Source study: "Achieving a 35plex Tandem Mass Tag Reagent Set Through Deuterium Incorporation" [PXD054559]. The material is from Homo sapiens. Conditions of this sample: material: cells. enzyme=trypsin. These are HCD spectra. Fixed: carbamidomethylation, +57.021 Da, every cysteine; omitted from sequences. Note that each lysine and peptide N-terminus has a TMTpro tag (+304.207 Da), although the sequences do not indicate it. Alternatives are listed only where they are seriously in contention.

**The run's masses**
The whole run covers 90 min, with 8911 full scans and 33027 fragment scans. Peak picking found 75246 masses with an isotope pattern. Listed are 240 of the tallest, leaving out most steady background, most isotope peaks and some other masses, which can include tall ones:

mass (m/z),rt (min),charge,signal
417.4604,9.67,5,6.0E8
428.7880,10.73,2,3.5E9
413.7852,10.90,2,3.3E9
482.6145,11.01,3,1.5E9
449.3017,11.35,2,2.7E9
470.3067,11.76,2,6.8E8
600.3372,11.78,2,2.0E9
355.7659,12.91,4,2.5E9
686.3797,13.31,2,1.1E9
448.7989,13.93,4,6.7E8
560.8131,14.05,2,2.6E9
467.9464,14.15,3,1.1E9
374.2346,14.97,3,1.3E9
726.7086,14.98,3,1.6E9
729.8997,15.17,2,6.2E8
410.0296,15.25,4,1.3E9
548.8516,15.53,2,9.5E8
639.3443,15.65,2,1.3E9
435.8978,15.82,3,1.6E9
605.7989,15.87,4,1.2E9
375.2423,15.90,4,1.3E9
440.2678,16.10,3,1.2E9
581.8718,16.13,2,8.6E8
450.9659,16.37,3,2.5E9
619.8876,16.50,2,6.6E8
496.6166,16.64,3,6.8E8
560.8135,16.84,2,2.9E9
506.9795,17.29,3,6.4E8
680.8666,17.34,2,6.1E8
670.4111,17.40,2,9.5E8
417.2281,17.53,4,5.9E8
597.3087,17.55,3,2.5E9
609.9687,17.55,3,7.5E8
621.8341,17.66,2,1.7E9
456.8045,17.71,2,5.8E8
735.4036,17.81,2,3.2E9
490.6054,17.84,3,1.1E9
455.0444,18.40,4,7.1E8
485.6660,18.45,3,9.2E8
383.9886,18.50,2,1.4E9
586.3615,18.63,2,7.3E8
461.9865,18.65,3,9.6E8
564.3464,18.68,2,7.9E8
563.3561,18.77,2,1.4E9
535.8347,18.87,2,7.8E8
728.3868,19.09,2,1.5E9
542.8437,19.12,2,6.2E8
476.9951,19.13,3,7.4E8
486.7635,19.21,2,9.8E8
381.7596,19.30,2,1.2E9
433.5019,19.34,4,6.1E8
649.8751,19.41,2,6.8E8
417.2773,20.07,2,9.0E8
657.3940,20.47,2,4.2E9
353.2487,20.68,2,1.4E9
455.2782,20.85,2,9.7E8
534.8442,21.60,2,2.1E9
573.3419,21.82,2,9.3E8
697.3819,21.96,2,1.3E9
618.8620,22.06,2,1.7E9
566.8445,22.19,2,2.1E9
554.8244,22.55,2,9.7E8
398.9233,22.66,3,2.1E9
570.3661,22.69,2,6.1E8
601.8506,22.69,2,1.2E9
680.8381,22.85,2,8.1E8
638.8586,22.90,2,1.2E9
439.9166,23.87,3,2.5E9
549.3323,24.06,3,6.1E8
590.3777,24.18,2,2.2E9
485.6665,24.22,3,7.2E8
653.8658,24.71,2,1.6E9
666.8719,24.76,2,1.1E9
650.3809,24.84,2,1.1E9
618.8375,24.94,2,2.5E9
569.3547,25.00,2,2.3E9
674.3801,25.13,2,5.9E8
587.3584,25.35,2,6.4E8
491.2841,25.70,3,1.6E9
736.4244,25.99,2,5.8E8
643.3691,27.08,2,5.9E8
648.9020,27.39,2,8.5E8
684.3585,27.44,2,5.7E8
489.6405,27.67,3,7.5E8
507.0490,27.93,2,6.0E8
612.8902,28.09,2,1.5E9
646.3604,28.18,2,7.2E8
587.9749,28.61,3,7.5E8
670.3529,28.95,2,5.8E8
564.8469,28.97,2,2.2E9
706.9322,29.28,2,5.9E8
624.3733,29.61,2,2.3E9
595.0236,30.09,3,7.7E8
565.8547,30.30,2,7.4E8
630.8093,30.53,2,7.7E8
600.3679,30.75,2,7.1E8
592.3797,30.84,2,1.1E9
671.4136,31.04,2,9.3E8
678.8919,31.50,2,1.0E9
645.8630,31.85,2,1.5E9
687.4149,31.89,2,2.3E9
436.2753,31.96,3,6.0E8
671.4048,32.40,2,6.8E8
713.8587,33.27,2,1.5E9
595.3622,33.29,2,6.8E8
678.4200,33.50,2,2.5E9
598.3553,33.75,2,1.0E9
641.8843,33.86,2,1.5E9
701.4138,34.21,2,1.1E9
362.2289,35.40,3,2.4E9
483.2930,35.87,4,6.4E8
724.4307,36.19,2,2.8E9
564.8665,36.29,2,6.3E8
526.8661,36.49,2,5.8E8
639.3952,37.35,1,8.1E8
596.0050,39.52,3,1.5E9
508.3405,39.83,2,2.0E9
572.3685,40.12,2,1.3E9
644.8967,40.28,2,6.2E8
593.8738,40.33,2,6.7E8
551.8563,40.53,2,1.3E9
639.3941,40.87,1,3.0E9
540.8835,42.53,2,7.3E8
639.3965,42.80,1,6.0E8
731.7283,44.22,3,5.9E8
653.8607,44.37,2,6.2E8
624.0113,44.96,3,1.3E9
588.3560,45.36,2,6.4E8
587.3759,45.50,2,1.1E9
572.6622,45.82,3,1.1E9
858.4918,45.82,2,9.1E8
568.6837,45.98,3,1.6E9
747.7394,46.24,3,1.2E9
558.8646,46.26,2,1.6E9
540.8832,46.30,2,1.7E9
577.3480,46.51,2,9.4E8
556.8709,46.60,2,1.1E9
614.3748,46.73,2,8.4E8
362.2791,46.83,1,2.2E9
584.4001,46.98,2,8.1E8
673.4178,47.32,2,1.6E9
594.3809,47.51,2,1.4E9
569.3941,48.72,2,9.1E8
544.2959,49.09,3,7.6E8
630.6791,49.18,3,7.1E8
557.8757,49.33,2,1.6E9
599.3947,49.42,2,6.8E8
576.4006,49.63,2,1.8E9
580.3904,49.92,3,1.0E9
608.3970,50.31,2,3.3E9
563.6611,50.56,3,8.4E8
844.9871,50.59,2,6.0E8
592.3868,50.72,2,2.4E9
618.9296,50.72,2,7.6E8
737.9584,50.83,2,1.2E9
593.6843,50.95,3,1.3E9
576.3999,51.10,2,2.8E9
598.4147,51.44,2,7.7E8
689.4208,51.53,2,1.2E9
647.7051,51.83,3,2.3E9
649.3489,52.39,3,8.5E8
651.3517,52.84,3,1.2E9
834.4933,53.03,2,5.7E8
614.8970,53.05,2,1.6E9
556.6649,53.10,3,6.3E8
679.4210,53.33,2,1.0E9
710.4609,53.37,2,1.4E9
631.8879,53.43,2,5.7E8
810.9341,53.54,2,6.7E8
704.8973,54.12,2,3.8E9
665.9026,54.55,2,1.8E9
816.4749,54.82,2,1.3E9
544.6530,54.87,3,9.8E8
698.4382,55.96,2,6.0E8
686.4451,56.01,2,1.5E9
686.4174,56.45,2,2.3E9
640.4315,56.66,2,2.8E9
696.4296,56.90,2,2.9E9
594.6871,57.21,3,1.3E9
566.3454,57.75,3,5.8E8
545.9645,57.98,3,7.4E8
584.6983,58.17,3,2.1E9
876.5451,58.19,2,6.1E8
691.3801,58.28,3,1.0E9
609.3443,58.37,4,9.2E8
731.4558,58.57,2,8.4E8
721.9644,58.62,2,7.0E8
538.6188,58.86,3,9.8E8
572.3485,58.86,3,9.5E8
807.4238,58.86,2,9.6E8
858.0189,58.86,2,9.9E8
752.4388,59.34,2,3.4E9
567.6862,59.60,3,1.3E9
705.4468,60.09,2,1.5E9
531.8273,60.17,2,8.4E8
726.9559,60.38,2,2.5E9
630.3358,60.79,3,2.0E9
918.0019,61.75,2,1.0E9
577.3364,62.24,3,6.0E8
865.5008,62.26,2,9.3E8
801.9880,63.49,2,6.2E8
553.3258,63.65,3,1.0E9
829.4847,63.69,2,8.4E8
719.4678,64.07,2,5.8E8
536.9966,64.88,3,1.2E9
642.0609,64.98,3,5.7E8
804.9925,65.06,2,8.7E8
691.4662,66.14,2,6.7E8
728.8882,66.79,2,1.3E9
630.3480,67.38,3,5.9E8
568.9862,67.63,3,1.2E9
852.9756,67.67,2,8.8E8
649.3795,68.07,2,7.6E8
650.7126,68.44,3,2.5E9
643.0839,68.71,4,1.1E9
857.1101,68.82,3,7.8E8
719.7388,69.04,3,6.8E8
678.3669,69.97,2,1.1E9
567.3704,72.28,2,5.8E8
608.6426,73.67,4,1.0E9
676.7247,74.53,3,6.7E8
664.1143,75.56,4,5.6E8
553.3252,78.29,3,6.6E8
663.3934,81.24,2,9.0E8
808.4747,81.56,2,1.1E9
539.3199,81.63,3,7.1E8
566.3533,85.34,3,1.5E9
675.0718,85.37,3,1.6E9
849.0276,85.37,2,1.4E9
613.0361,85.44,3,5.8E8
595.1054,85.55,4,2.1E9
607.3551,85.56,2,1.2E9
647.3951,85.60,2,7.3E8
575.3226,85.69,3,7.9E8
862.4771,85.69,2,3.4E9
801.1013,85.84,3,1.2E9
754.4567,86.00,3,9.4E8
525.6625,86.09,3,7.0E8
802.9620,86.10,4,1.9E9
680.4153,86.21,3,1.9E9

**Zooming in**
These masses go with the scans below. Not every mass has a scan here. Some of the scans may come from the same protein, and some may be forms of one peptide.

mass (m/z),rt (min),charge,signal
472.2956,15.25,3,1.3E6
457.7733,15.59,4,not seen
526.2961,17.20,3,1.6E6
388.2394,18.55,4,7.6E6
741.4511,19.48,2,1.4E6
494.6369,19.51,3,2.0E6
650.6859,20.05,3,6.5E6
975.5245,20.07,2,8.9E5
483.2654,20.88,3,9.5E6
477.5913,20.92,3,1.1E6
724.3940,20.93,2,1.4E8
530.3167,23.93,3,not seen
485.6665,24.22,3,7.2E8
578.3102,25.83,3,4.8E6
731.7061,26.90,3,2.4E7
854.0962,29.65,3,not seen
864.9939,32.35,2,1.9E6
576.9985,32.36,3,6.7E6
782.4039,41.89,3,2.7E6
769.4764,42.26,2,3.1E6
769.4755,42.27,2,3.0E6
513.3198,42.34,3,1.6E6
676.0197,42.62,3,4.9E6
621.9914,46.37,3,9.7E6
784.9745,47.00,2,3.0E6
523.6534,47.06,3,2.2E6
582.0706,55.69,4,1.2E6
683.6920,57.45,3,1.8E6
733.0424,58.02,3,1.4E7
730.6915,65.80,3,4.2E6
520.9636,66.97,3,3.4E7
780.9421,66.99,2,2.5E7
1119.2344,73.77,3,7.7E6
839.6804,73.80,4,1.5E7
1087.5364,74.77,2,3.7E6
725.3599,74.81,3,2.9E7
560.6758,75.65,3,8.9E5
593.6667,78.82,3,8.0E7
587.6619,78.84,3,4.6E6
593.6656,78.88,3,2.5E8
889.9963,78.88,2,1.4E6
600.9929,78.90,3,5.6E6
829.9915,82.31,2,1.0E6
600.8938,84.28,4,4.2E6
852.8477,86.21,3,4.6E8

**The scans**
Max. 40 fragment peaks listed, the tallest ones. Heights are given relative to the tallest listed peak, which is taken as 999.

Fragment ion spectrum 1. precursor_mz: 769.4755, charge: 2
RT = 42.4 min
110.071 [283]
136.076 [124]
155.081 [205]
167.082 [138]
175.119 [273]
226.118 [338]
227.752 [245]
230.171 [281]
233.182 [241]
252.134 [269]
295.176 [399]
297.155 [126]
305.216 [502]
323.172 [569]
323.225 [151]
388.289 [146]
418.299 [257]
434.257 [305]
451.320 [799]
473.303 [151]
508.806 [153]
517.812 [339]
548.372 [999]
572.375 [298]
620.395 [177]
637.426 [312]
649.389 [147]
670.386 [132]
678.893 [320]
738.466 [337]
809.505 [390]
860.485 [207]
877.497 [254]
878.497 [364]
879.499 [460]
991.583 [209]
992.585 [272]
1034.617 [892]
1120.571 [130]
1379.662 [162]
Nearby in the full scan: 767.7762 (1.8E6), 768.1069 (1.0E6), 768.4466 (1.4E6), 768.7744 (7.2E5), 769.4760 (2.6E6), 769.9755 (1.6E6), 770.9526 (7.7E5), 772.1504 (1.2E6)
What each peak is: whole tag at 305.216; b_1+ at 434.257; y_1+ at 451.320; y_2+ at 548.372; a_3+ at 620.395; b_5-NH3+ at 860.485; b_5+ at 877.497
Rank 1: ETITQIPK (0.95)

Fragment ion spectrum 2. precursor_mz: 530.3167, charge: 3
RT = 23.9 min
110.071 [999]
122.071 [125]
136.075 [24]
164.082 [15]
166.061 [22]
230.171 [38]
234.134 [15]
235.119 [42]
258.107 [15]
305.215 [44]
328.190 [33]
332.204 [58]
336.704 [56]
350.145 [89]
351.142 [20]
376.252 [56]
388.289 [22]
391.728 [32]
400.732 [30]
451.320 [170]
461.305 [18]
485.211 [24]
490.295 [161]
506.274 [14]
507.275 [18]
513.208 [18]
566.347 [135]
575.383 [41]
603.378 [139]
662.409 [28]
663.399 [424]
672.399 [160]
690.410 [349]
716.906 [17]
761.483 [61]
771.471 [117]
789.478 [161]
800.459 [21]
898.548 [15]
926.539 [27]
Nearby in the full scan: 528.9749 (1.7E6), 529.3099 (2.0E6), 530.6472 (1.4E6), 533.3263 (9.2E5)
What each peak is: imm H at 110.071; int(HP) at 235.119; whole tag at 305.215; y_3++ at 332.204; int(HPD) at 350.145; b_1+ at 376.252; y_4-H2O++ at 391.728; y_4++ at 400.732; y_1+ at 451.320; b_2+ at 490.295; y_2+ at 566.347; a_3+ at 575.383; b_3+ at 603.378; y_3+ at 663.399; b_4-H2O+ at 672.399; b_4+ at 690.410; a_5+ at 761.483; b_5-H2O+ at 771.471; b_5+ at 789.478; y_4+ at 800.459; a_6+ at 898.548; b_6+ at 926.539
Rank 1: ANISVHPDK (0.99)

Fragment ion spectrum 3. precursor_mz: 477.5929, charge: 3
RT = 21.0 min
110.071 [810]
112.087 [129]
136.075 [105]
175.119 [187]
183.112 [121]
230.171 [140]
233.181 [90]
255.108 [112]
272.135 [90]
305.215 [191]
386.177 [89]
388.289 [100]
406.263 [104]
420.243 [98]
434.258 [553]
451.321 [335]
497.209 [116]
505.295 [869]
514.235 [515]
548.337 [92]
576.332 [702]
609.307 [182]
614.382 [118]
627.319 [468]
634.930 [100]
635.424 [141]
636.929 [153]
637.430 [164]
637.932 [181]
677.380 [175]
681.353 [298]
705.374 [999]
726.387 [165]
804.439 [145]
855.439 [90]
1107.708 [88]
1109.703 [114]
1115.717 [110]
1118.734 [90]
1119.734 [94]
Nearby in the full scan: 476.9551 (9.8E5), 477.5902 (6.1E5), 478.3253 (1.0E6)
What each peak is: imm R-NH3 at 112.087; y_1+ at 175.119; y_2-NH3+ at 255.108; y_2+ at 272.135; whole tag at 305.215; y_3+ at 386.177; a_1+ at 406.263; b_1+ at 434.258; y_4-NH3+ at 497.209; b_2+ at 505.295; y_4+ at 514.235; a_3+ at 548.337; b_3+ at 576.332; y_5+ at 627.319; a_4+ at 677.380; b_4+ at 705.374; y_6+ at 726.387; b_5+ at 804.439; y_7+ at 855.439
Rank 1: EAAEVLQNN[Ammonia-loss]R (0.65); else EAAEVLQN[Ammonia-loss]NR (0.05)
Positional isomers that this scan does not fully resolve.

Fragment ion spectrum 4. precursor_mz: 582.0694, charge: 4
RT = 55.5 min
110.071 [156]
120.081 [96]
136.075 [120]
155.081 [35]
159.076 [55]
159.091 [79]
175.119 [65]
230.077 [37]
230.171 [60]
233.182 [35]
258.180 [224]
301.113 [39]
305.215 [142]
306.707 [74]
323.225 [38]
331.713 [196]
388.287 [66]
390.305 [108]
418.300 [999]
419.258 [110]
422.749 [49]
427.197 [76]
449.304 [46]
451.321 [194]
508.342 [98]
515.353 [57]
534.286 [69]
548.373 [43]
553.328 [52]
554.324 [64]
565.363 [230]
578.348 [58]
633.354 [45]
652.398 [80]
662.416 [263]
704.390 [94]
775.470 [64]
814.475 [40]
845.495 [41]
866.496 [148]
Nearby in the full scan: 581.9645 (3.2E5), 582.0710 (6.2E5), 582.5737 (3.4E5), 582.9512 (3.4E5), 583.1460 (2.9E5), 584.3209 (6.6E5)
What each peak is: imm Y at 136.075; int(PG) at 155.081; int(SA) at 159.076; int(GDG) at 230.077; int(AGDG) at 301.113; whole tag at 305.215; y_4++ at 331.713; a_1+ at 390.305; b_1+ at 418.300; y_1+ at 451.321; y_2+ at 508.342; b_2+ at 515.353; y_3+ at 565.363; y_4+ at 662.416; b_4+ at 775.470
Rank 1: LPPYSAGDGAELSTPGGK (0.90)

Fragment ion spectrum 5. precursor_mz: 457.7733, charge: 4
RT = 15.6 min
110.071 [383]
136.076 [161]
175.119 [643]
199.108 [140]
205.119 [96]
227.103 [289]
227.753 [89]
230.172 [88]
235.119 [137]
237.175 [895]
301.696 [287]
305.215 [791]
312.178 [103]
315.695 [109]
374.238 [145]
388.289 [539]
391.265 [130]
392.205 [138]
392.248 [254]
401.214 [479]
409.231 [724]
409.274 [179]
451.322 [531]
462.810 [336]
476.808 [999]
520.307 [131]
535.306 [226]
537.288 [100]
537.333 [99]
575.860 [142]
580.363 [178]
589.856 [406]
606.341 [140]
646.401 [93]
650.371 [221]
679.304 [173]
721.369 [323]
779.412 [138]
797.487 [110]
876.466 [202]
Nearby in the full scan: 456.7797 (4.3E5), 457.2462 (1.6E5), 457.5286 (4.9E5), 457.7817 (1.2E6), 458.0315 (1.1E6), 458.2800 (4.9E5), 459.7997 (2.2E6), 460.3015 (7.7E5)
What each peak is: imm H at 110.071; y_1+ at 175.119; int(PE-CO) at 199.108; y_3++ at 205.119; int(PE) at 227.103; int(PH) at 235.119; whole tag at 305.215; y_2+ at 312.178; y_3-NH3+ at 392.205; b_1+ at 392.248; y_3+ at 409.231; b_3++ at 476.808; b_2+ at 520.307; y_4+ at 537.288; b_5++ at 589.856; b_6++ at 646.401; y_5+ at 650.371; y_6+ at 779.412; y_7+ at 876.466
Rank 1: SQKPELQPHR (0.99)

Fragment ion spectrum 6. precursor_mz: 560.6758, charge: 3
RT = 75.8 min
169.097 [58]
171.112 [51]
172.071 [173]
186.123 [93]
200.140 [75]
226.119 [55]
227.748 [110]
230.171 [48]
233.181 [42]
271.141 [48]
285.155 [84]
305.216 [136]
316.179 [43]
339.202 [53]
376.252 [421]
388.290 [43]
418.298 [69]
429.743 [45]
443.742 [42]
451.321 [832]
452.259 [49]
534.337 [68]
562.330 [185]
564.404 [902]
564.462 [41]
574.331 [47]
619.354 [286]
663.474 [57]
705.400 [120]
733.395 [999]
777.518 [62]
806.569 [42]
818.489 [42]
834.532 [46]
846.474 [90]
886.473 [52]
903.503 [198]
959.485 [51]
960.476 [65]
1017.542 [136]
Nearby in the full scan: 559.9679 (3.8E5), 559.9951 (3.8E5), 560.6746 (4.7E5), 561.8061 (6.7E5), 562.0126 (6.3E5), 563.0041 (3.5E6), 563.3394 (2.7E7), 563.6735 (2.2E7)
What each peak is: int(LG) at 171.112; int(GN) at 172.071; int(GNV) at 271.141; int(GNL) at 285.155; whole tag at 305.216; b_1+ at 376.252; y_1+ at 451.321; a_2+ at 534.337; b_2+ at 562.330; y_2+ at 564.404; b_3+ at 619.354; y_3+ at 663.474; a_4+ at 705.400; b_4+ at 733.395; y_4+ at 777.518; a_5+ at 818.489; y_5+ at 834.532; b_5+ at 846.474; b_6-NH3+ at 886.473; b_6+ at 903.503; b_7+ at 1017.542
Rank 1: AWGNLGNVLK (0.99)

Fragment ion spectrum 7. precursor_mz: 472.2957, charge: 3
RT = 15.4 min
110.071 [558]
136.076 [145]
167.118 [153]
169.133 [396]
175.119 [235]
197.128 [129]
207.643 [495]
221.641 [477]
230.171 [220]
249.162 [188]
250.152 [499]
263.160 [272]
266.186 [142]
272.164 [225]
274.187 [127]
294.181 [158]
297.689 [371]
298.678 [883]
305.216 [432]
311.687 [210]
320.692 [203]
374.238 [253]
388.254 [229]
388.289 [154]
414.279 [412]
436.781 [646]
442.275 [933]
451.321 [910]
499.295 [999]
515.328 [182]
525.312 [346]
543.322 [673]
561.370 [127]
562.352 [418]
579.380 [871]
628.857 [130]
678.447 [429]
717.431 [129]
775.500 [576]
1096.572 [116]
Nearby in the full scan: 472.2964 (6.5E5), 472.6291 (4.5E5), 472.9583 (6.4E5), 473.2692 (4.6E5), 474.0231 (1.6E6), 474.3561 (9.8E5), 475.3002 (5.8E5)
What each peak is: imm H at 110.071; int(PV-CO) at 169.133; int(PV) at 197.128; b_1++ at 221.641; b_2-H2O++ at 263.160; b_2++ at 272.164; int(PPV) at 294.181; whole tag at 305.216; b_3-H2O++ at 311.687; b_3++ at 320.692; y_4++ at 388.254; a_1+ at 414.279; y_5++ at 436.781; b_1+ at 442.275; y_1+ at 451.321; a_2+ at 515.328; b_2-H2O+ at 525.312; b_2+ at 543.322; y_2-H2O+ at 561.370; y_2-NH3+ at 562.352; y_2+ at 579.380; y_3+ at 678.447; y_4+ at 775.500
Rank 1: HTPPVQK (0.99)

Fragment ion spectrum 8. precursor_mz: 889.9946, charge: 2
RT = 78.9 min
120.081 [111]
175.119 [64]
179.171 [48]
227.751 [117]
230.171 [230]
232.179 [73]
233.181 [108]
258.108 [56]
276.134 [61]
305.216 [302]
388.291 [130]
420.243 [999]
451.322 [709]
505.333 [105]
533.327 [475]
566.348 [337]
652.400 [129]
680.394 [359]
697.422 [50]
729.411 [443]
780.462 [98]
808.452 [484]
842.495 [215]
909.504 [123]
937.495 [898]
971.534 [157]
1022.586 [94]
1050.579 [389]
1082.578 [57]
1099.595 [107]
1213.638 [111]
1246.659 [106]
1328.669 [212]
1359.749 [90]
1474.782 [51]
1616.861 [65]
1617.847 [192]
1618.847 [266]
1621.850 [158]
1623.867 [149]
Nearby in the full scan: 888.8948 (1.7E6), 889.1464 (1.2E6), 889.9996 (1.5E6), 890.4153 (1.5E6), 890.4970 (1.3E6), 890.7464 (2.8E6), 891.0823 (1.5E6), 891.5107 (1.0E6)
What each peak is: imm F at 120.081; int(QE) at 258.108; int(FQ) at 276.134; whole tag at 305.216; b_1+ at 420.243; y_1+ at 451.322; a_2+ at 505.333; b_2+ at 533.327; y_2+ at 566.348; a_3+ at 652.400; b_3+ at 680.394; y_3+ at 729.411; a_4+ at 780.462; b_4+ at 808.452; y_4+ at 842.495; a_5+ at 909.504; b_5+ at 937.495; y_5+ at 971.534; a_6+ at 1022.586; b_6+ at 1050.579; y_6-NH3+ at 1082.578; y_6+ at 1099.595; b_7+ at 1213.638; y_7+ at 1246.659; b_8+ at 1328.669; y_8+ at 1359.749
Rank 1: DIFQEIYDK (0.99)

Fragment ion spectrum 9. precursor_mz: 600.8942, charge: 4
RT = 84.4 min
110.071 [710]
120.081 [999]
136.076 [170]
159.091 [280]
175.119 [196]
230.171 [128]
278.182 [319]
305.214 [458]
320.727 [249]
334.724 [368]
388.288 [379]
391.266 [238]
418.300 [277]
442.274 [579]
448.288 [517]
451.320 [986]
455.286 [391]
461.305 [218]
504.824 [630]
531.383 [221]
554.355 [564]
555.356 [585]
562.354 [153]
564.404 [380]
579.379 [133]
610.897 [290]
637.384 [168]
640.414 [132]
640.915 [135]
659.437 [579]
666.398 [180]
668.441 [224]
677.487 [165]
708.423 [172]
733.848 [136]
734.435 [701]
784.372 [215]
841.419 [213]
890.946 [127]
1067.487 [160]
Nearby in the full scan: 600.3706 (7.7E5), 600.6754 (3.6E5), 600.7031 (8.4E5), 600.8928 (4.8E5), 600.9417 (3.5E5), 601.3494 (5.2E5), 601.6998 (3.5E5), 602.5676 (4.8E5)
What each peak is: imm H at 110.071; b_2++ at 278.182; whole tag at 305.214; b_3++ at 334.724; b_4++ at 391.266; b_1+ at 442.274; b_5++ at 448.288; y_1+ at 451.320; b_2+ at 555.356; y_2-H2O+ at 562.354; y_3+ at 637.384; y_6++ at 640.414; y_6++ iso1 at 640.915; b_3+ at 668.441; y_4+ at 734.435
Rank 1: HLILNLILKPGEK (0.99)

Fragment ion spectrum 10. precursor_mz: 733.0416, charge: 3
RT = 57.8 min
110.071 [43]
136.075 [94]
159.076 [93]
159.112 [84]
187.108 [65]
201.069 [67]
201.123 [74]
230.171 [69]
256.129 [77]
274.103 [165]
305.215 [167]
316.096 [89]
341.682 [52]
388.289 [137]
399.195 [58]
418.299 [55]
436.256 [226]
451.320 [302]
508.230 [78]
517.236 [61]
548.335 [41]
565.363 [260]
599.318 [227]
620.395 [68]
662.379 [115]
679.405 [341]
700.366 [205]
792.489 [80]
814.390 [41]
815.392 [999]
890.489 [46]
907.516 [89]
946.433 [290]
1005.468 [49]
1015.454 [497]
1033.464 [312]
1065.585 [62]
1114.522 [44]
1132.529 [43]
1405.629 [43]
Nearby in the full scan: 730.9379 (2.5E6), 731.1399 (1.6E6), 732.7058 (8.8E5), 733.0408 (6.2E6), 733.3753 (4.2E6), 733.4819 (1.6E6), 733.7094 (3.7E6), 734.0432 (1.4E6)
What each peak is: imm Y at 136.075; int(SA) at 159.076; int(SV-CO) at 159.112; int(SV) at 187.108; int(SAD) at 274.103; whole tag at 305.215; b_1+ at 436.256; y_1+ at 451.320; y_2-NH3+ at 548.335; y_2+ at 565.363; b_2+ at 599.318; y_3-NH3+ at 662.379; y_3+ at 679.405; b_3+ at 700.366; y_4+ at 792.489; b_4+ at 815.392; y_5-NH3+ at 890.489; y_5+ at 907.516; b_5+ at 946.433; a_6+ at 1005.468; b_6-H2O+ at 1015.454; b_6+ at 1033.464; y_7+ at 1065.585; b_7-H2O+ at 1114.522; b_7+ at 1132.529; b_10+ at 1405.629
Rank 1: MYTDMSVSADLNNK (0.99)

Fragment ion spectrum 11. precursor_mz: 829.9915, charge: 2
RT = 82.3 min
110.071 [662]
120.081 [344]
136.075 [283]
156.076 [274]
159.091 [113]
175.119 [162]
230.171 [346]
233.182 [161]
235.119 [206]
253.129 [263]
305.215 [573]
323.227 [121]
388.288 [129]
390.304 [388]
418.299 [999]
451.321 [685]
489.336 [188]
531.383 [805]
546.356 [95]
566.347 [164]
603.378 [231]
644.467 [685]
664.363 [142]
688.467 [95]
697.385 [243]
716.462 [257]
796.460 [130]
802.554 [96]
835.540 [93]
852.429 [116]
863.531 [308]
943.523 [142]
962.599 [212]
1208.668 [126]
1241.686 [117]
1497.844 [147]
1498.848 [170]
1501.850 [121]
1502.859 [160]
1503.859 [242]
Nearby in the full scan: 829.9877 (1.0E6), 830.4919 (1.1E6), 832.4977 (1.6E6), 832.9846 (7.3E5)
What each peak is: imm F at 120.081; whole tag at 305.215; a_1+ at 390.304; b_1+ at 418.299; y_1+ at 451.321; b_2+ at 489.336; b_3+ at 546.356; y_2+ at 566.347; b_4+ at 603.378; a_5+ at 688.467; y_3+ at 697.385; b_5+ at 716.462; y_4+ at 796.460; a_6+ at 835.540; b_6+ at 863.531; y_5+ at 943.523; b_7+ at 962.599; b_9+ at 1208.668; y_9+ at 1241.686
Rank 1: IAGGLFVMDK (0.99)

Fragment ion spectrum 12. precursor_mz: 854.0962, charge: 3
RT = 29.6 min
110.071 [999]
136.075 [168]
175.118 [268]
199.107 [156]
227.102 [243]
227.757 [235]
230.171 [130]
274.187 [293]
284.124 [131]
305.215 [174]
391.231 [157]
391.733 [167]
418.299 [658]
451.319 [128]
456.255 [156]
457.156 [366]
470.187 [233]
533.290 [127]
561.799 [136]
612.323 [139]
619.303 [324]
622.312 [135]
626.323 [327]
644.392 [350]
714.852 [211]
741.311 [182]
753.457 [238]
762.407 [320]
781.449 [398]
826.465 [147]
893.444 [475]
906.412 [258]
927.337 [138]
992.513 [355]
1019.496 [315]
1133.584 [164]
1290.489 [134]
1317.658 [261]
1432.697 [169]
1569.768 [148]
What each peak is: imm H at 110.071; y_1+ at 175.118; y_2+ at 274.187; whole tag at 305.215; y_5+ at 619.303; b_8++ at 622.312; b_10++ at 714.852; b_4+ at 762.407; b_5+ at 893.444; y_8+ at 906.412; b_6+ at 992.513; y_9+ at 1019.496; y_12+ at 1317.658
Rank 1: QNSQMVHNGQIIATDSEEVR (0.99)

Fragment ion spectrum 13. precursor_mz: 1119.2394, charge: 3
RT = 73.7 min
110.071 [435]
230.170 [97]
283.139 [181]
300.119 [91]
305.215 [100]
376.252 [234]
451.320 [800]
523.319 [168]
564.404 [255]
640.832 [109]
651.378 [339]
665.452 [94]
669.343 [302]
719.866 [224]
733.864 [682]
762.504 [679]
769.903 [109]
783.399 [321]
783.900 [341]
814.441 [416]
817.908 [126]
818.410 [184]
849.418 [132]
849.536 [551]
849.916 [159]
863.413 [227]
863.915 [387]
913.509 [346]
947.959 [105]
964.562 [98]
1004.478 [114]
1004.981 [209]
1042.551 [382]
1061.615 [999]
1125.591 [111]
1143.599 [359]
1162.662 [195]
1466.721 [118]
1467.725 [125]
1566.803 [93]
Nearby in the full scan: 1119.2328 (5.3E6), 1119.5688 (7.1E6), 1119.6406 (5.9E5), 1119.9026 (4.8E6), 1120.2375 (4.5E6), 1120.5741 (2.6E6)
What each peak is: imm H at 110.071; int(PAN) at 283.139; int(PDS) at 300.119; whole tag at 305.215; b_1+ at 376.252; y_1+ at 451.320; b_2+ at 523.319; y_2+ at 564.404; b_8++ at 640.832; b_3+ at 651.378; y_3+ at 665.452; b_9++ at 669.343; b_10++ at 733.864; y_4+ at 762.504; b_11++ at 783.399; b_11++ iso1 at 783.900; b_4+ at 814.441; y_5+ at 849.536; b_12++ at 863.413; b_12++ iso1 at 863.915; b_5+ at 913.509; y_6+ at 964.562; b_15++ at 1004.478; b_15++ iso1 at 1004.981; b_6+ at 1042.551; y_7+ at 1061.615; b_7-H2O+ at 1125.591; b_7+ at 1143.599; y_8+ at 1162.662; b_10+ at 1466.721; b_10+ iso1 at 1467.725
Rank 1: AFQYVETHGEVCPANWTPDSPTIK (0.99)

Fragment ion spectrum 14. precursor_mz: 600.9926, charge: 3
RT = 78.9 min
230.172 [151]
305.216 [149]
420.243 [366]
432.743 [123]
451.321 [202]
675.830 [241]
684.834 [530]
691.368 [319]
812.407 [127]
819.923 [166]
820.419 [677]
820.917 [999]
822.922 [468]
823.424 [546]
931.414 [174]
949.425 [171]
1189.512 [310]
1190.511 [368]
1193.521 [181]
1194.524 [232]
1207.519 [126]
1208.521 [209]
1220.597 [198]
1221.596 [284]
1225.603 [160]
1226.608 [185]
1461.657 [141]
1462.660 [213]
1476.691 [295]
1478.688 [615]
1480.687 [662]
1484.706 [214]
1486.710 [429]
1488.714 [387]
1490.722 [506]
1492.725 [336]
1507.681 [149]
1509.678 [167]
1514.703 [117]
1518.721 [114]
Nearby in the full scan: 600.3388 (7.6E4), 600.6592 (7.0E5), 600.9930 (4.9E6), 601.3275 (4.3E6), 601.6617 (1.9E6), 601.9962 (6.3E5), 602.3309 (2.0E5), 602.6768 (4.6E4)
What each peak is: none made
Rank 1: no peptide assigned

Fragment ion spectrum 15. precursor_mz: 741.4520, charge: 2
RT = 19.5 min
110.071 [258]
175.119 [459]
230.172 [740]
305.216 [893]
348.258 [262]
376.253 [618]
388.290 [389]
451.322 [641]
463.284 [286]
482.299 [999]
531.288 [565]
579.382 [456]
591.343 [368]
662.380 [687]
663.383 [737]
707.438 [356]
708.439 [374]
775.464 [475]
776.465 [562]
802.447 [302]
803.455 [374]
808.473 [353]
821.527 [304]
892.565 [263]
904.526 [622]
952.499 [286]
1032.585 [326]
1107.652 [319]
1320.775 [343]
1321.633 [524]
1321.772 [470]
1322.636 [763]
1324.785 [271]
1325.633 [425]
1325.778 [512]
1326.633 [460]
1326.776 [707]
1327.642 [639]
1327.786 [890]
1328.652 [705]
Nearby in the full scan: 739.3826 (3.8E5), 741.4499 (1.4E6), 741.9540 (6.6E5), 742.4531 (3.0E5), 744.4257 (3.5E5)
What each peak is: whole tag at 305.216; a_1+ at 348.258; b_1+ at 376.253; y_1+ at 451.322; b_2+ at 463.284; y_2+ at 579.382; b_3+ at 591.343; b_4+ at 662.380; y_3+ at 707.438; b_5+ at 775.464
Rank 1: ASQALQQK (0.99)

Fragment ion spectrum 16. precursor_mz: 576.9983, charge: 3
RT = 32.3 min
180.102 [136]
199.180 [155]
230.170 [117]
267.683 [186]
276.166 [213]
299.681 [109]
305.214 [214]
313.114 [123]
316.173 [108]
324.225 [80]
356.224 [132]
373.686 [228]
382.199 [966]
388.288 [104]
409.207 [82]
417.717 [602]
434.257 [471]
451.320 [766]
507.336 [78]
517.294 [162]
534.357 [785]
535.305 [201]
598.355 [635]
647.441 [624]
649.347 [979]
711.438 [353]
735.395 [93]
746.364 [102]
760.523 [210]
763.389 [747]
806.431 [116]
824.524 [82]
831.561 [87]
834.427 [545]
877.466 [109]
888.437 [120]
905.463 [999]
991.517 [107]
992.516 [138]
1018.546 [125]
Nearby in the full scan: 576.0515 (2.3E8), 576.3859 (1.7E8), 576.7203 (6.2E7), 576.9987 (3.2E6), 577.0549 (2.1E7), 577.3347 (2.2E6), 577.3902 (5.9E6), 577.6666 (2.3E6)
What each peak is: y_2-CH4SO++ at 267.683; y_2++ at 299.681; whole tag at 305.214; y_3-CH4SO++ at 324.225; y_3++ at 356.224; b_1+ at 434.257; y_1+ at 451.320; b_2-H2O+ at 517.294; y_2-CH4SO+ at 534.357; b_2+ at 535.305; y_2+ at 598.355; y_3-CH4SO+ at 647.441; b_3+ at 649.347; y_3+ at 711.438; a_4+ at 735.395; b_4-NH3+ at 746.364; y_4-CH4SO+ at 760.523; b_4+ at 763.389; a_5+ at 806.431; y_4+ at 824.524; y_5-CH4SO+ at 831.561; b_5+ at 834.427; a_6+ at 877.466; b_6-NH3+ at 888.437; b_6+ at 905.463; b_7+ at 1018.546
Rank 1: ETNNAAIIM[Oxidation]K (0.99)

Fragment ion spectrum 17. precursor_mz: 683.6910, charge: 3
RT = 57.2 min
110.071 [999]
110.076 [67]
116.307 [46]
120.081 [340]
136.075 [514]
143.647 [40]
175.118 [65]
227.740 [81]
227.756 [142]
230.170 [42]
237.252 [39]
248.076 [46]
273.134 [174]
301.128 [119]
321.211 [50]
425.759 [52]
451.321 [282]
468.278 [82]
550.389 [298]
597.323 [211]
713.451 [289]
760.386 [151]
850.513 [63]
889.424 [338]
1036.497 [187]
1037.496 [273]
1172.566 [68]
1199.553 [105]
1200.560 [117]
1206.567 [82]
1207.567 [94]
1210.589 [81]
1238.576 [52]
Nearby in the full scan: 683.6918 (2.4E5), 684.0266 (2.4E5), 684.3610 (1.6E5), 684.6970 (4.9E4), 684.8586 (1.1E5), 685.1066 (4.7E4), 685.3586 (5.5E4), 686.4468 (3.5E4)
What each peak is: imm H at 110.071; imm F at 120.081; imm Y at 136.075; int(YH-CO) at 273.134; int(YH) at 301.128; y_4++ at 425.759; y_1+ at 451.321; b_1+ at 468.278; y_2+ at 550.389; b_2+ at 597.323; y_3+ at 713.451; b_3+ at 760.386; y_4+ at 850.513; b_4+ at 889.424; b_5+ at 1036.497; b_6+ at 1199.553; b_6+ iso1 at 1200.560
Rank 1: YEYEFYHYVK (0.99)

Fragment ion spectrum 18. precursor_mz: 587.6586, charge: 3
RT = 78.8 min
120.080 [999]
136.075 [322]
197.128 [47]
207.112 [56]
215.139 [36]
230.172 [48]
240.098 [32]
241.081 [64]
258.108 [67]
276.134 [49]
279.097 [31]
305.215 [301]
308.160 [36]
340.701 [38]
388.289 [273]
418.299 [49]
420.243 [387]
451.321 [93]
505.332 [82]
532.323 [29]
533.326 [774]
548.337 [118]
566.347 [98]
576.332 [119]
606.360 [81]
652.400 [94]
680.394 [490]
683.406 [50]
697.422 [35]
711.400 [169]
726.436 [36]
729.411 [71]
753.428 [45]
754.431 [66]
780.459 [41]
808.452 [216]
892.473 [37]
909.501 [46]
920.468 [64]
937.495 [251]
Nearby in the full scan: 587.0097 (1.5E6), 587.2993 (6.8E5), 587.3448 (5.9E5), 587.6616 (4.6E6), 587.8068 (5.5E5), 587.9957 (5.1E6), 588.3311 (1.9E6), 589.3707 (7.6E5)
What each peak is: none made
Rank 1: unknown

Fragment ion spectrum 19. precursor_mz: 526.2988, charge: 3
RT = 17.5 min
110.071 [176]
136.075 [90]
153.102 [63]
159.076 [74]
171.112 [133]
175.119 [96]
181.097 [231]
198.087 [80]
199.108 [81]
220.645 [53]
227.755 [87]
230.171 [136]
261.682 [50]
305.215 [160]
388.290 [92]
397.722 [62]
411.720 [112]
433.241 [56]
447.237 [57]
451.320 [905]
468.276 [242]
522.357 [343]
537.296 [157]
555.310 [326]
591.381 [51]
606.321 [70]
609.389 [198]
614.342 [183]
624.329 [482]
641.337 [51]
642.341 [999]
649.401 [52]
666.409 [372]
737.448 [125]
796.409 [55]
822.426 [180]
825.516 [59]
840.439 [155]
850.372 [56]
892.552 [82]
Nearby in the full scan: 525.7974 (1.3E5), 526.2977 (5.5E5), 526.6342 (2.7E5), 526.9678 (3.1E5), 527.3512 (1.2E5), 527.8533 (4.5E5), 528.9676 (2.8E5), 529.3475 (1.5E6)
What each peak is: imm Y at 136.075; int(SA) at 159.076; int(PT-CO) at 171.112; int(PT-H2O) at 181.097; int(PT) at 199.108; y_2++ at 261.682; whole tag at 305.215; y_1+ at 451.320; b_1+ at 468.276; y_2+ at 522.357; b_2-H2O+ at 537.296; b_2+ at 555.310; y_3-H2O+ at 591.381; y_3+ at 609.389; a_3+ at 614.342; b_3-H2O+ at 624.329; b_3+ at 642.341; y_4+ at 666.409; y_5+ at 737.448; b_5-H2O+ at 822.426; b_5+ at 840.439
Rank 1: YSSPTAGSAK (0.99)

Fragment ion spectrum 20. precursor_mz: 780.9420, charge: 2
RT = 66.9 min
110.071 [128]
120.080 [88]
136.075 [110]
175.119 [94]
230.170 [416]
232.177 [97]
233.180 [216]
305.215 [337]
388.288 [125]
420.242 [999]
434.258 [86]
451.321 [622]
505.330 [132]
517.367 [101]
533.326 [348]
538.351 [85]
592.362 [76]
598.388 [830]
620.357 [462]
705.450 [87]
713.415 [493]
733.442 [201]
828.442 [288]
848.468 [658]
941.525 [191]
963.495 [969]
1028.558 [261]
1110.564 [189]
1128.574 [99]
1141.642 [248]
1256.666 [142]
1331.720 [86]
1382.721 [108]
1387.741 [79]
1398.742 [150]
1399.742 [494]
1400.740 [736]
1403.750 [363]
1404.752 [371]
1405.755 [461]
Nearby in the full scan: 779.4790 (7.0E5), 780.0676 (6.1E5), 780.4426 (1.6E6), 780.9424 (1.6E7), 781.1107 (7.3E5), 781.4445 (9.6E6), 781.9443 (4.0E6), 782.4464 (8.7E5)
What each peak is: imm F at 120.080; whole tag at 305.215; b_1+ at 420.242; y_1+ at 451.321; a_2+ at 505.330; b_2+ at 533.326; a_3+ at 592.362; y_2+ at 598.388; b_3+ at 620.357; a_4+ at 705.450; y_3+ at 713.415; b_4+ at 733.442; y_4+ at 828.442; b_5+ at 848.468; y_5+ at 941.525; b_6+ at 963.495; y_6+ at 1028.558; b_7+ at 1110.564; y_7+ at 1141.642
Rank 1: DLSLDDFK (0.99)

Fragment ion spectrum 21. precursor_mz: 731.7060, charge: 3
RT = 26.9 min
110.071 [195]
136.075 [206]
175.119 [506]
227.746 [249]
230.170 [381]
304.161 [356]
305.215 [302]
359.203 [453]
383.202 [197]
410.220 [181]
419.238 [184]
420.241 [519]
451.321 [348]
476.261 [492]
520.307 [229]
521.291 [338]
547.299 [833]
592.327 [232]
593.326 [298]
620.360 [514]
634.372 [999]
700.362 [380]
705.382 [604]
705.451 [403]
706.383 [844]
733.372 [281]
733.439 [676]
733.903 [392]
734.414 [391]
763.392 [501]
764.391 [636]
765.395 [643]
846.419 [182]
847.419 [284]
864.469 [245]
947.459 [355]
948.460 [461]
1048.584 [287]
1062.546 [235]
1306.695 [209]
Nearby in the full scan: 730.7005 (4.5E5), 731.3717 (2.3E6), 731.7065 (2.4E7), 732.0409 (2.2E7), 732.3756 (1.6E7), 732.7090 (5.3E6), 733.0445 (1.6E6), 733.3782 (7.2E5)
What each peak is: y_1+ at 175.119; whole tag at 305.215; y_3+ at 359.203; b_3+ at 592.327; b_5+ at 763.392
Rank 1: GTENGVNGTLTSNVADSPR (0.60)

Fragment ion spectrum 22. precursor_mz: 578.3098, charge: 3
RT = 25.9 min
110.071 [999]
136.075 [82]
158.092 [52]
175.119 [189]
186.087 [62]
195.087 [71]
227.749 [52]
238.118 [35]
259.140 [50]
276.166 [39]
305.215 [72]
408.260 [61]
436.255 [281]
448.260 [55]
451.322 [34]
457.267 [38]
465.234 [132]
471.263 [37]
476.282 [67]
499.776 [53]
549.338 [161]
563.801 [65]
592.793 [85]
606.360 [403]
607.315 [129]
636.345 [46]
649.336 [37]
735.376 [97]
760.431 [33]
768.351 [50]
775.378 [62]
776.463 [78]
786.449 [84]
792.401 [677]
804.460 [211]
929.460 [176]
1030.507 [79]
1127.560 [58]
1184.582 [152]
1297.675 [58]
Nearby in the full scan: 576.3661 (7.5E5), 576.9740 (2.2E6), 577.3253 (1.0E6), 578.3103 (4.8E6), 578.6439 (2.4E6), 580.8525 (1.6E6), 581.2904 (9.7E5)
What each peak is: imm H at 110.071; y_1-NH3+ at 158.092; y_1+ at 175.119; int(GQ) at 186.087; int(HG) at 195.087; y_2-NH3+ at 259.140; y_2+ at 276.166; whole tag at 305.215; a_1+ at 408.260; b_1+ at 436.255; y_8++ at 465.234; b_6++ at 471.263; y_4+ at 476.282; b_7++ at 499.776; b_2+ at 549.338; b_8++ at 563.801; y_11++ at 592.793; b_3+ at 606.360; y_12++ at 649.336; y_6+ at 735.376; y_7-NH3+ at 775.378; a_5+ at 776.463; b_5-H2O+ at 786.449; y_7+ at 792.401; b_5+ at 804.460; y_8+ at 929.460; y_9+ at 1030.507; y_10+ at 1127.560; y_11+ at 1184.582; y_12+ at 1297.675
Rank 1: MIGPTHGQMTVTR (0.99)

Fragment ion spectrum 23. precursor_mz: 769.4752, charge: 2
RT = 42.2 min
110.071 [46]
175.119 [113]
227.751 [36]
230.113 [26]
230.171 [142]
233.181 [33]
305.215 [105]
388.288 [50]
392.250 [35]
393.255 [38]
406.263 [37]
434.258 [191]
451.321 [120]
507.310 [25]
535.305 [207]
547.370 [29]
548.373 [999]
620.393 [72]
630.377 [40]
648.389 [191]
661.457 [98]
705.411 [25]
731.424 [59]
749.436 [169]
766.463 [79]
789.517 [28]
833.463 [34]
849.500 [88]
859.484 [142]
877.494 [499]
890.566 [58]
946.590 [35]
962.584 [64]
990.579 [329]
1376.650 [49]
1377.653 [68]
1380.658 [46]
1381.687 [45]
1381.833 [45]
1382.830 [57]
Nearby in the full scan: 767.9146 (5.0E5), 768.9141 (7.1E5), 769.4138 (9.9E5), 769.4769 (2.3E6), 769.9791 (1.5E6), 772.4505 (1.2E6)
Same precursor as scan 1 and at about the same time. The peaks in common include scan 1's b_1+, b_5+, y_1+ and y_2+.
What each peak is: int(TQ) at 230.113; whole tag at 305.215; a_1+ at 406.263; b_1+ at 434.258; y_1+ at 451.321; a_2+ at 507.310; b_2+ at 535.305; y_2+ at 548.373; a_3+ at 620.393; b_3-H2O+ at 630.377; b_3+ at 648.389; y_3+ at 661.457; b_4-H2O+ at 731.424; b_4+ at 749.436; y_4+ at 789.517; a_5+ at 849.500; b_5-H2O+ at 859.484; b_5+ at 877.494; y_5+ at 890.566; a_6+ at 962.584; b_6+ at 990.579
Rank 1: ETITQIPK (0.99)

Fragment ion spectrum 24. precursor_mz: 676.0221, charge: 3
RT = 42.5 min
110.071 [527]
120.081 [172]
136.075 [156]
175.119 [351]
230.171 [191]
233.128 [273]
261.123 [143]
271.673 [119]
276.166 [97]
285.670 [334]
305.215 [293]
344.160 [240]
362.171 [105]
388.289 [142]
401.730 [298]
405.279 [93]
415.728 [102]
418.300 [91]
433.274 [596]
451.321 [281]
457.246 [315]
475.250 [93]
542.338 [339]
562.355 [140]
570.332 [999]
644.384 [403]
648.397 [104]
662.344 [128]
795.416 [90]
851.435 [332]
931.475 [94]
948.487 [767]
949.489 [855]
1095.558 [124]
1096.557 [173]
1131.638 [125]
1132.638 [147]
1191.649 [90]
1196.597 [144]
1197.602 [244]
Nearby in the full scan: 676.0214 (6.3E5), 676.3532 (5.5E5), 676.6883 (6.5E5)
What each peak is: imm H at 110.071; imm F at 120.081; imm Y at 136.075; y_1+ at 175.119; int(PY-CO) at 233.128; int(PY) at 261.123; b_2++ at 285.670; whole tag at 305.215; int(PYT-H2O) at 344.160; int(PYT) at 362.171; a_1+ at 405.279; b_4++ at 415.728; b_1+ at 433.274; b_5-H2O++ at 457.246; a_2+ at 542.338; b_2+ at 570.332; y_9+ at 851.435; y_10-NH3+ at 931.475; y_10+ at 948.487; y_10+ iso1 at 949.489; y_11+ at 1095.558; y_12+ at 1196.597
Rank 1: QHPYTFPGGSGTVFAR (0.90)

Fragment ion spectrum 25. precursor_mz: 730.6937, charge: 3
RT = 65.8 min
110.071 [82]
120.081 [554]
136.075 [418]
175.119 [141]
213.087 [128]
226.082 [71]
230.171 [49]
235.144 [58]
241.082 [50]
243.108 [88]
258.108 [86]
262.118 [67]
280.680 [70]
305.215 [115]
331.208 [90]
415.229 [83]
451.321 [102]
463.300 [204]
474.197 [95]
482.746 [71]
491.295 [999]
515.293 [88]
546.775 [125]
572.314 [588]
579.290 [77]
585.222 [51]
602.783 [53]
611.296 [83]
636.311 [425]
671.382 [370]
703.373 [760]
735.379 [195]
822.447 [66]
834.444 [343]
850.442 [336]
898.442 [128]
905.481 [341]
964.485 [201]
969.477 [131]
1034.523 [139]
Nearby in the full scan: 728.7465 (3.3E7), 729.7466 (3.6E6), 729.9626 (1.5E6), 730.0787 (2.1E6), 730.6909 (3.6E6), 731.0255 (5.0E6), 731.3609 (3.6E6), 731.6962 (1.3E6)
What each peak is: imm F at 120.081; imm Y at 136.075; y_1+ at 175.119; int(PD) at 213.087; int(NQ) at 243.108; int(QE) at 258.108; int(FN) at 262.118; whole tag at 305.215; a_1+ at 463.300; int(PDFN) at 474.197; b_1+ at 491.295; y_5-CH4SO+ at 515.293; y_6-CH4SO+ at 572.314; y_5+ at 579.290; y_6+ at 636.311; y_7-CH4SO+ at 671.382; b_3+ at 703.373; y_7+ at 735.379; a_4+ at 822.447; y_8-CH4SO+ at 834.444; b_4+ at 850.442; y_8+ at 898.442; y_9-CH4SO+ at 905.481; b_5+ at 964.485; y_9+ at 969.477; y_10-CH4SO+ at 1034.523
Rank 1: WPDFNQEAYVGGTM[Oxidation]VR (0.99)

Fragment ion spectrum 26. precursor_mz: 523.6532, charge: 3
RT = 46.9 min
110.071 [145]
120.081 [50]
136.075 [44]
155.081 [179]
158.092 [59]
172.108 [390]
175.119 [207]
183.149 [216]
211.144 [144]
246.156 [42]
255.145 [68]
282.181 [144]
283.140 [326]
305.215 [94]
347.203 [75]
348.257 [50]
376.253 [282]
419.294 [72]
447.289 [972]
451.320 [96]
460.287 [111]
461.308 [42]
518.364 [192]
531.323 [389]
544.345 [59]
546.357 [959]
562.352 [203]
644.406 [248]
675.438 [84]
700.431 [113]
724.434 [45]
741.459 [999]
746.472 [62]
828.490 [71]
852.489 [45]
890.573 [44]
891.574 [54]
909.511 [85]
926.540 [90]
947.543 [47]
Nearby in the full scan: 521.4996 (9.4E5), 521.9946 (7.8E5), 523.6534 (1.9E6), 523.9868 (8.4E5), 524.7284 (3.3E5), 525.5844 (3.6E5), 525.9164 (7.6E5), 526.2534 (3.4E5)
What each peak is: int(PG) at 155.081; y_1-NH3+ at 158.092; y_1+ at 175.119; int(PL-CO) at 183.149; int(PL) at 211.144; y_2+ at 246.156; int(PLA) at 282.181; int(PGQ) at 283.140; whole tag at 305.215; y_3+ at 347.203; a_1+ at 348.257; b_1+ at 376.253; a_2+ at 419.294; b_2+ at 447.289; y_4+ at 460.287; a_3+ at 518.364; y_5+ at 531.323; b_3+ at 546.357; y_6+ at 644.406; b_5+ at 700.431; y_7-NH3+ at 724.434; y_7+ at 741.459; b_6+ at 828.490; y_8-NH3+ at 852.489; y_9-NH3+ at 909.511; y_9+ at 926.540
Rank 1: AAVPGQPLALTAR (0.99)

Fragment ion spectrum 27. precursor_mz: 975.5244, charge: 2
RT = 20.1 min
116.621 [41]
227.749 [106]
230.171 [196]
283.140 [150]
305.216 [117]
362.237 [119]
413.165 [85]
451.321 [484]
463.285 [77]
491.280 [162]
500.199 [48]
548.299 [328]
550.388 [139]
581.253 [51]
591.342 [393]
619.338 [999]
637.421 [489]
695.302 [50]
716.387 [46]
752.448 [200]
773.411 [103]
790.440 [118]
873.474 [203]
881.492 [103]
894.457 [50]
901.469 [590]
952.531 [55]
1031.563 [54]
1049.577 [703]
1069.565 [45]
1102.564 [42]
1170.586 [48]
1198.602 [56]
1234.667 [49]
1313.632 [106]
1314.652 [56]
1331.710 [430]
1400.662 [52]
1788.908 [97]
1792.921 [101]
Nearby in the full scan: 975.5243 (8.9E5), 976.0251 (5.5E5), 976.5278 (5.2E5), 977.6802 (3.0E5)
What each peak is: int(PGQ) at 283.140; whole tag at 305.216; b_1+ at 362.237; int(PAED) at 413.165; y_1+ at 451.321; a_2+ at 463.285; b_2+ at 491.280; int(PAEDS) at 500.199; b_3+ at 548.299; y_2+ at 550.388; a_4+ at 591.342; b_4+ at 619.338; y_3+ at 637.421; b_5+ at 716.387; y_4+ at 752.448; b_6+ at 773.411; a_7+ at 873.474; y_5+ at 881.492; b_7+ at 901.469; y_6+ at 952.531; y_7-H2O+ at 1031.563; y_7+ at 1049.577; b_9+ at 1069.565; b_10+ at 1198.602; y_9+ at 1234.667; b_11+ at 1313.632; y_10+ at 1331.710; b_12+ at 1400.662
Rank 1: GEGAPGQPAEDSVK (0.99)

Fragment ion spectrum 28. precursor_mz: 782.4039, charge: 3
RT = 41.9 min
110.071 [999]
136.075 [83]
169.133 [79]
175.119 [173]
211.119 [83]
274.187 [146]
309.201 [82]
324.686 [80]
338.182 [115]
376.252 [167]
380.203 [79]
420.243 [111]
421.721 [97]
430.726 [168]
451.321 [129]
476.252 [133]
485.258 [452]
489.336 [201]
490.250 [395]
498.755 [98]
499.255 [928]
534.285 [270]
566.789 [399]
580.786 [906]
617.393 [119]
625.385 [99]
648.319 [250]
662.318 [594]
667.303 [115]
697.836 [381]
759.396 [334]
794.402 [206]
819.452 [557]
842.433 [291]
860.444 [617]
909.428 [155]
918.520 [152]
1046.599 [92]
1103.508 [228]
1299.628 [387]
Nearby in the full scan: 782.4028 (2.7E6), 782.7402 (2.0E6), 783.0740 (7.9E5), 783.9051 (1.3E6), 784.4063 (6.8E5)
What each peak is: imm H at 110.071; imm Y at 136.075; y_1+ at 175.119; y_2+ at 274.187; b_1+ at 376.252; b_2+ at 489.336; b_3+ at 617.393; y_6+ at 794.402; b_5+ at 819.452; y_7+ at 909.428; b_6+ at 918.520; y_9+ at 1103.508; y_11+ at 1299.628
Rank 1: ALQSDVQPVGHDYVEEVR (0.99)

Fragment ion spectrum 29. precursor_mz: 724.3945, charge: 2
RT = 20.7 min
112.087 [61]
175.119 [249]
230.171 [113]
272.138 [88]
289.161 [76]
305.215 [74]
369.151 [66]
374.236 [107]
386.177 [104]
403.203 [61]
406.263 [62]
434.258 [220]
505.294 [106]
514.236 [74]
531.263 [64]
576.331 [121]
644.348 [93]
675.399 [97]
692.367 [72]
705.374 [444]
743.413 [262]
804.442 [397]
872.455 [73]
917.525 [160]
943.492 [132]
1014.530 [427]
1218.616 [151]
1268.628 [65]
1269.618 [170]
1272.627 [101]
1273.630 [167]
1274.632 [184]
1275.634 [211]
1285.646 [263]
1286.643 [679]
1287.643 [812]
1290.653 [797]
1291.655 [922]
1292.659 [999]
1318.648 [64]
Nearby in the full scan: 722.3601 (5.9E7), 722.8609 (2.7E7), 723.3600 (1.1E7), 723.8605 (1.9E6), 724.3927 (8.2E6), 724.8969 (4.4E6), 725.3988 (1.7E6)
What each peak is: imm R-NH3 at 112.087; y_1+ at 175.119; y_2-NH3+ at 272.138; y_2+ at 289.161; whole tag at 305.215; y_3-NH3+ at 386.177; y_3+ at 403.203; a_1+ at 406.263; b_1+ at 434.258; b_2+ at 505.294; y_4-NH3+ at 514.236; y_4+ at 531.263; b_3+ at 576.331; y_5+ at 644.348; b_4+ at 705.374; y_6+ at 743.413; b_5+ at 804.442; y_7+ at 872.455; b_6+ at 917.525; y_8+ at 943.492; y_9+ at 1014.530
Rank 1: EAAEVLQNNR (0.99)

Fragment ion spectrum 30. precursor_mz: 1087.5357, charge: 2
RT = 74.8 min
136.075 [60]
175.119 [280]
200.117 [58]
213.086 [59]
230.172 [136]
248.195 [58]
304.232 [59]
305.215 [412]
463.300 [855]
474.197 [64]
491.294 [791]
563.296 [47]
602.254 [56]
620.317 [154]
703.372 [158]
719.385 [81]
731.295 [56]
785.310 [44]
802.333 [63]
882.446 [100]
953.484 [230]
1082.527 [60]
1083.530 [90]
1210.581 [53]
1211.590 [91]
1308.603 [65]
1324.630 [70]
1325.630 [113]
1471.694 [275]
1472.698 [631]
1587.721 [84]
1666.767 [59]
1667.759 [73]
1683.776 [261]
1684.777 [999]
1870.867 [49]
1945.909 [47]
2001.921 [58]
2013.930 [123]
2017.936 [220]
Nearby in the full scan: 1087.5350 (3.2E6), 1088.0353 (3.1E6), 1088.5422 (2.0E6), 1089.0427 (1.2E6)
Against scan 25, this peptide measures about 16.00 Da lighter. Shared peaks include scan 25's b_1+, b_3+ and y_1+. Moved by the same mass: that scan's y_5+ to 563.296, y_6+ to 620.317, y_7+ to 719.385, y_8+ to 882.446, y_9+ to 953.484.
What each peak is: imm Y at 136.075; y_1+ at 175.119; int(PD) at 213.086; whole tag at 305.215; a_1+ at 463.300; int(PDFN) at 474.197; b_1+ at 491.294; y_5+ at 563.296; int(PDFNQ) at 602.254; y_6+ at 620.317; b_3+ at 703.372; y_7+ at 719.385; int(PDFNQE) at 731.295; y_8+ at 882.446; y_9+ at 953.484; y_10+ at 1082.527; y_11+ at 1210.581; y_12+ at 1324.630; y_12+ iso1 at 1325.630; y_13+ at 1471.694; y_15+ at 1683.776
Rank 1: WPDFNQEAYVGGTMVR (0.99)

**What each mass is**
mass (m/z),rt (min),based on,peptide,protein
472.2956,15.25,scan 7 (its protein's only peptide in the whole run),HTPPVQK,MT-CO3 (rests on one peptide)
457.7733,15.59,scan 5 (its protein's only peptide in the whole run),SQKPELQPHR,KRBA1 (rests on one peptide)
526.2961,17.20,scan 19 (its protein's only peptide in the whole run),YSSPTAGSAK,RBL1 (rests on one peptide)
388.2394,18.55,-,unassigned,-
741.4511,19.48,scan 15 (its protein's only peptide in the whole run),ASQALQQK,SESTD1 (rests on one peptide)
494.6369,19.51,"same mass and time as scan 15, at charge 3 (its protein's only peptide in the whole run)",ASQALQQK,SESTD1 (rests on one peptide)
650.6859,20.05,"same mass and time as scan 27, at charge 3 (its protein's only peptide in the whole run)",GEGAPGQPAEDSVK,FOXP4 (rests on one peptide)
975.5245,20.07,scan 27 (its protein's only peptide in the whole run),GEGAPGQPAEDSVK,FOXP4 (rests on one peptide)
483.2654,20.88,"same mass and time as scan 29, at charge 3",EAAEVLQNNR,UBE2M
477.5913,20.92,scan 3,EAAEVLQNN[Ammonia-loss]R (uncertain),"UBE2M, if the peptide is right"
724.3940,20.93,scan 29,EAAEVLQNNR,UBE2M
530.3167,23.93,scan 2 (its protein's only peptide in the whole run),ANISVHPDK,GTF3C5 (rests on one peptide)
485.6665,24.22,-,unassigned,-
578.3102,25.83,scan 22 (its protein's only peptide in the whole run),MIGPTHGQMTVTR,JAK1 (rests on one peptide)
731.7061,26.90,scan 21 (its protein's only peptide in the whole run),GTENGVNGTLTSNVADSPR (uncertain),"TRAM1, if the peptide is right (rests on one peptide)"
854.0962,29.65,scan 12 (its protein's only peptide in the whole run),QNSQMVHNGQIIATDSEEVR,ZCCHC9 (rests on one peptide)
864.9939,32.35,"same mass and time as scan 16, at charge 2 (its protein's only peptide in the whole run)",ETNNAAIIM[Oxidation]K,GMFB (rests on one peptide)
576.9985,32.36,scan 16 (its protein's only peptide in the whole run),ETNNAAIIM[Oxidation]K,GMFB (rests on one peptide)
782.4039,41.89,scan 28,ALQSDVQPVGHDYVEEVR,ZFR
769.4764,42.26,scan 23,ETITQIPK,CWF19L2
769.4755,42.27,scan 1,ETITQIPK,CWF19L2
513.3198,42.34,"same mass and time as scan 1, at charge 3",ETITQIPK,CWF19L2
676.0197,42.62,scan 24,QHPYTFPGGSGTVFAR,GALNT2
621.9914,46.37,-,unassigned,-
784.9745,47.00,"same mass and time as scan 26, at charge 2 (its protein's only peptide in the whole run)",AAVPGQPLALTAR,POLG (rests on one peptide)
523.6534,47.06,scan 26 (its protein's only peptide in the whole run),AAVPGQPLALTAR,POLG (rests on one peptide)
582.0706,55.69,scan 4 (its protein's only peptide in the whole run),LPPYSAGDGAELSTPGGK,RIOX2 (rests on one peptide)
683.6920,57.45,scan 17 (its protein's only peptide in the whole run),YEYEFYHYVK,UST (rests on one peptide)
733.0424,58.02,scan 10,MYTDMSVSADLNNK,CUL2
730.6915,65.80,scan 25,WPDFNQEAYVGGTM[Oxidation]VR,GALNT2
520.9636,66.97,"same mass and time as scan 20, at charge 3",DLSLDDFK,PRDX3
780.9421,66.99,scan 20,DLSLDDFK,PRDX3
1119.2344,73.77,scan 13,AFQYVETHGEVCPANWTPDSPTIK,PRDX3
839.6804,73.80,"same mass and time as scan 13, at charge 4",AFQYVETHGEVCPANWTPDSPTIK,PRDX3
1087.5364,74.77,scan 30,WPDFNQEAYVGGTMVR,GALNT2
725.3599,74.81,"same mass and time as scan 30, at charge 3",WPDFNQEAYVGGTMVR,GALNT2
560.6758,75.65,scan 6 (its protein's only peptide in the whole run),AWGNLGNVLK,TMTC2 (rests on one peptide)
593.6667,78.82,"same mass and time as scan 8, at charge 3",DIFQEIYDK,IDH1
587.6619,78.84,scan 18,unassigned,-
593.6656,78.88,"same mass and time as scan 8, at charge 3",DIFQEIYDK,IDH1
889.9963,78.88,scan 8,DIFQEIYDK,IDH1
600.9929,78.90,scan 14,unassigned,-
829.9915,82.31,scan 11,IAGGLFVMDK,GALNT2
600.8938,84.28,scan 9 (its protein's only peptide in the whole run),HLILNLILKPGEK,TMEM131 (rests on one peptide)
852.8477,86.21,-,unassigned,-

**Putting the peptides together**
- Scans 11, 24, 25 and 30: 3 peptides of Polypeptide N-acetylgalactosaminyltransferase 2 (GALNT2, Q10471). These scans cover residues 78-93, 306-315 and 364-379 of its 571 residues.
- Scans 13 and 20: 2 peptides of Thioredoxin-dependent peroxide reductase, mitochondrial (PRDX3, P30048). These scans cover residues 84-91 and 218-241 of its 256 residues.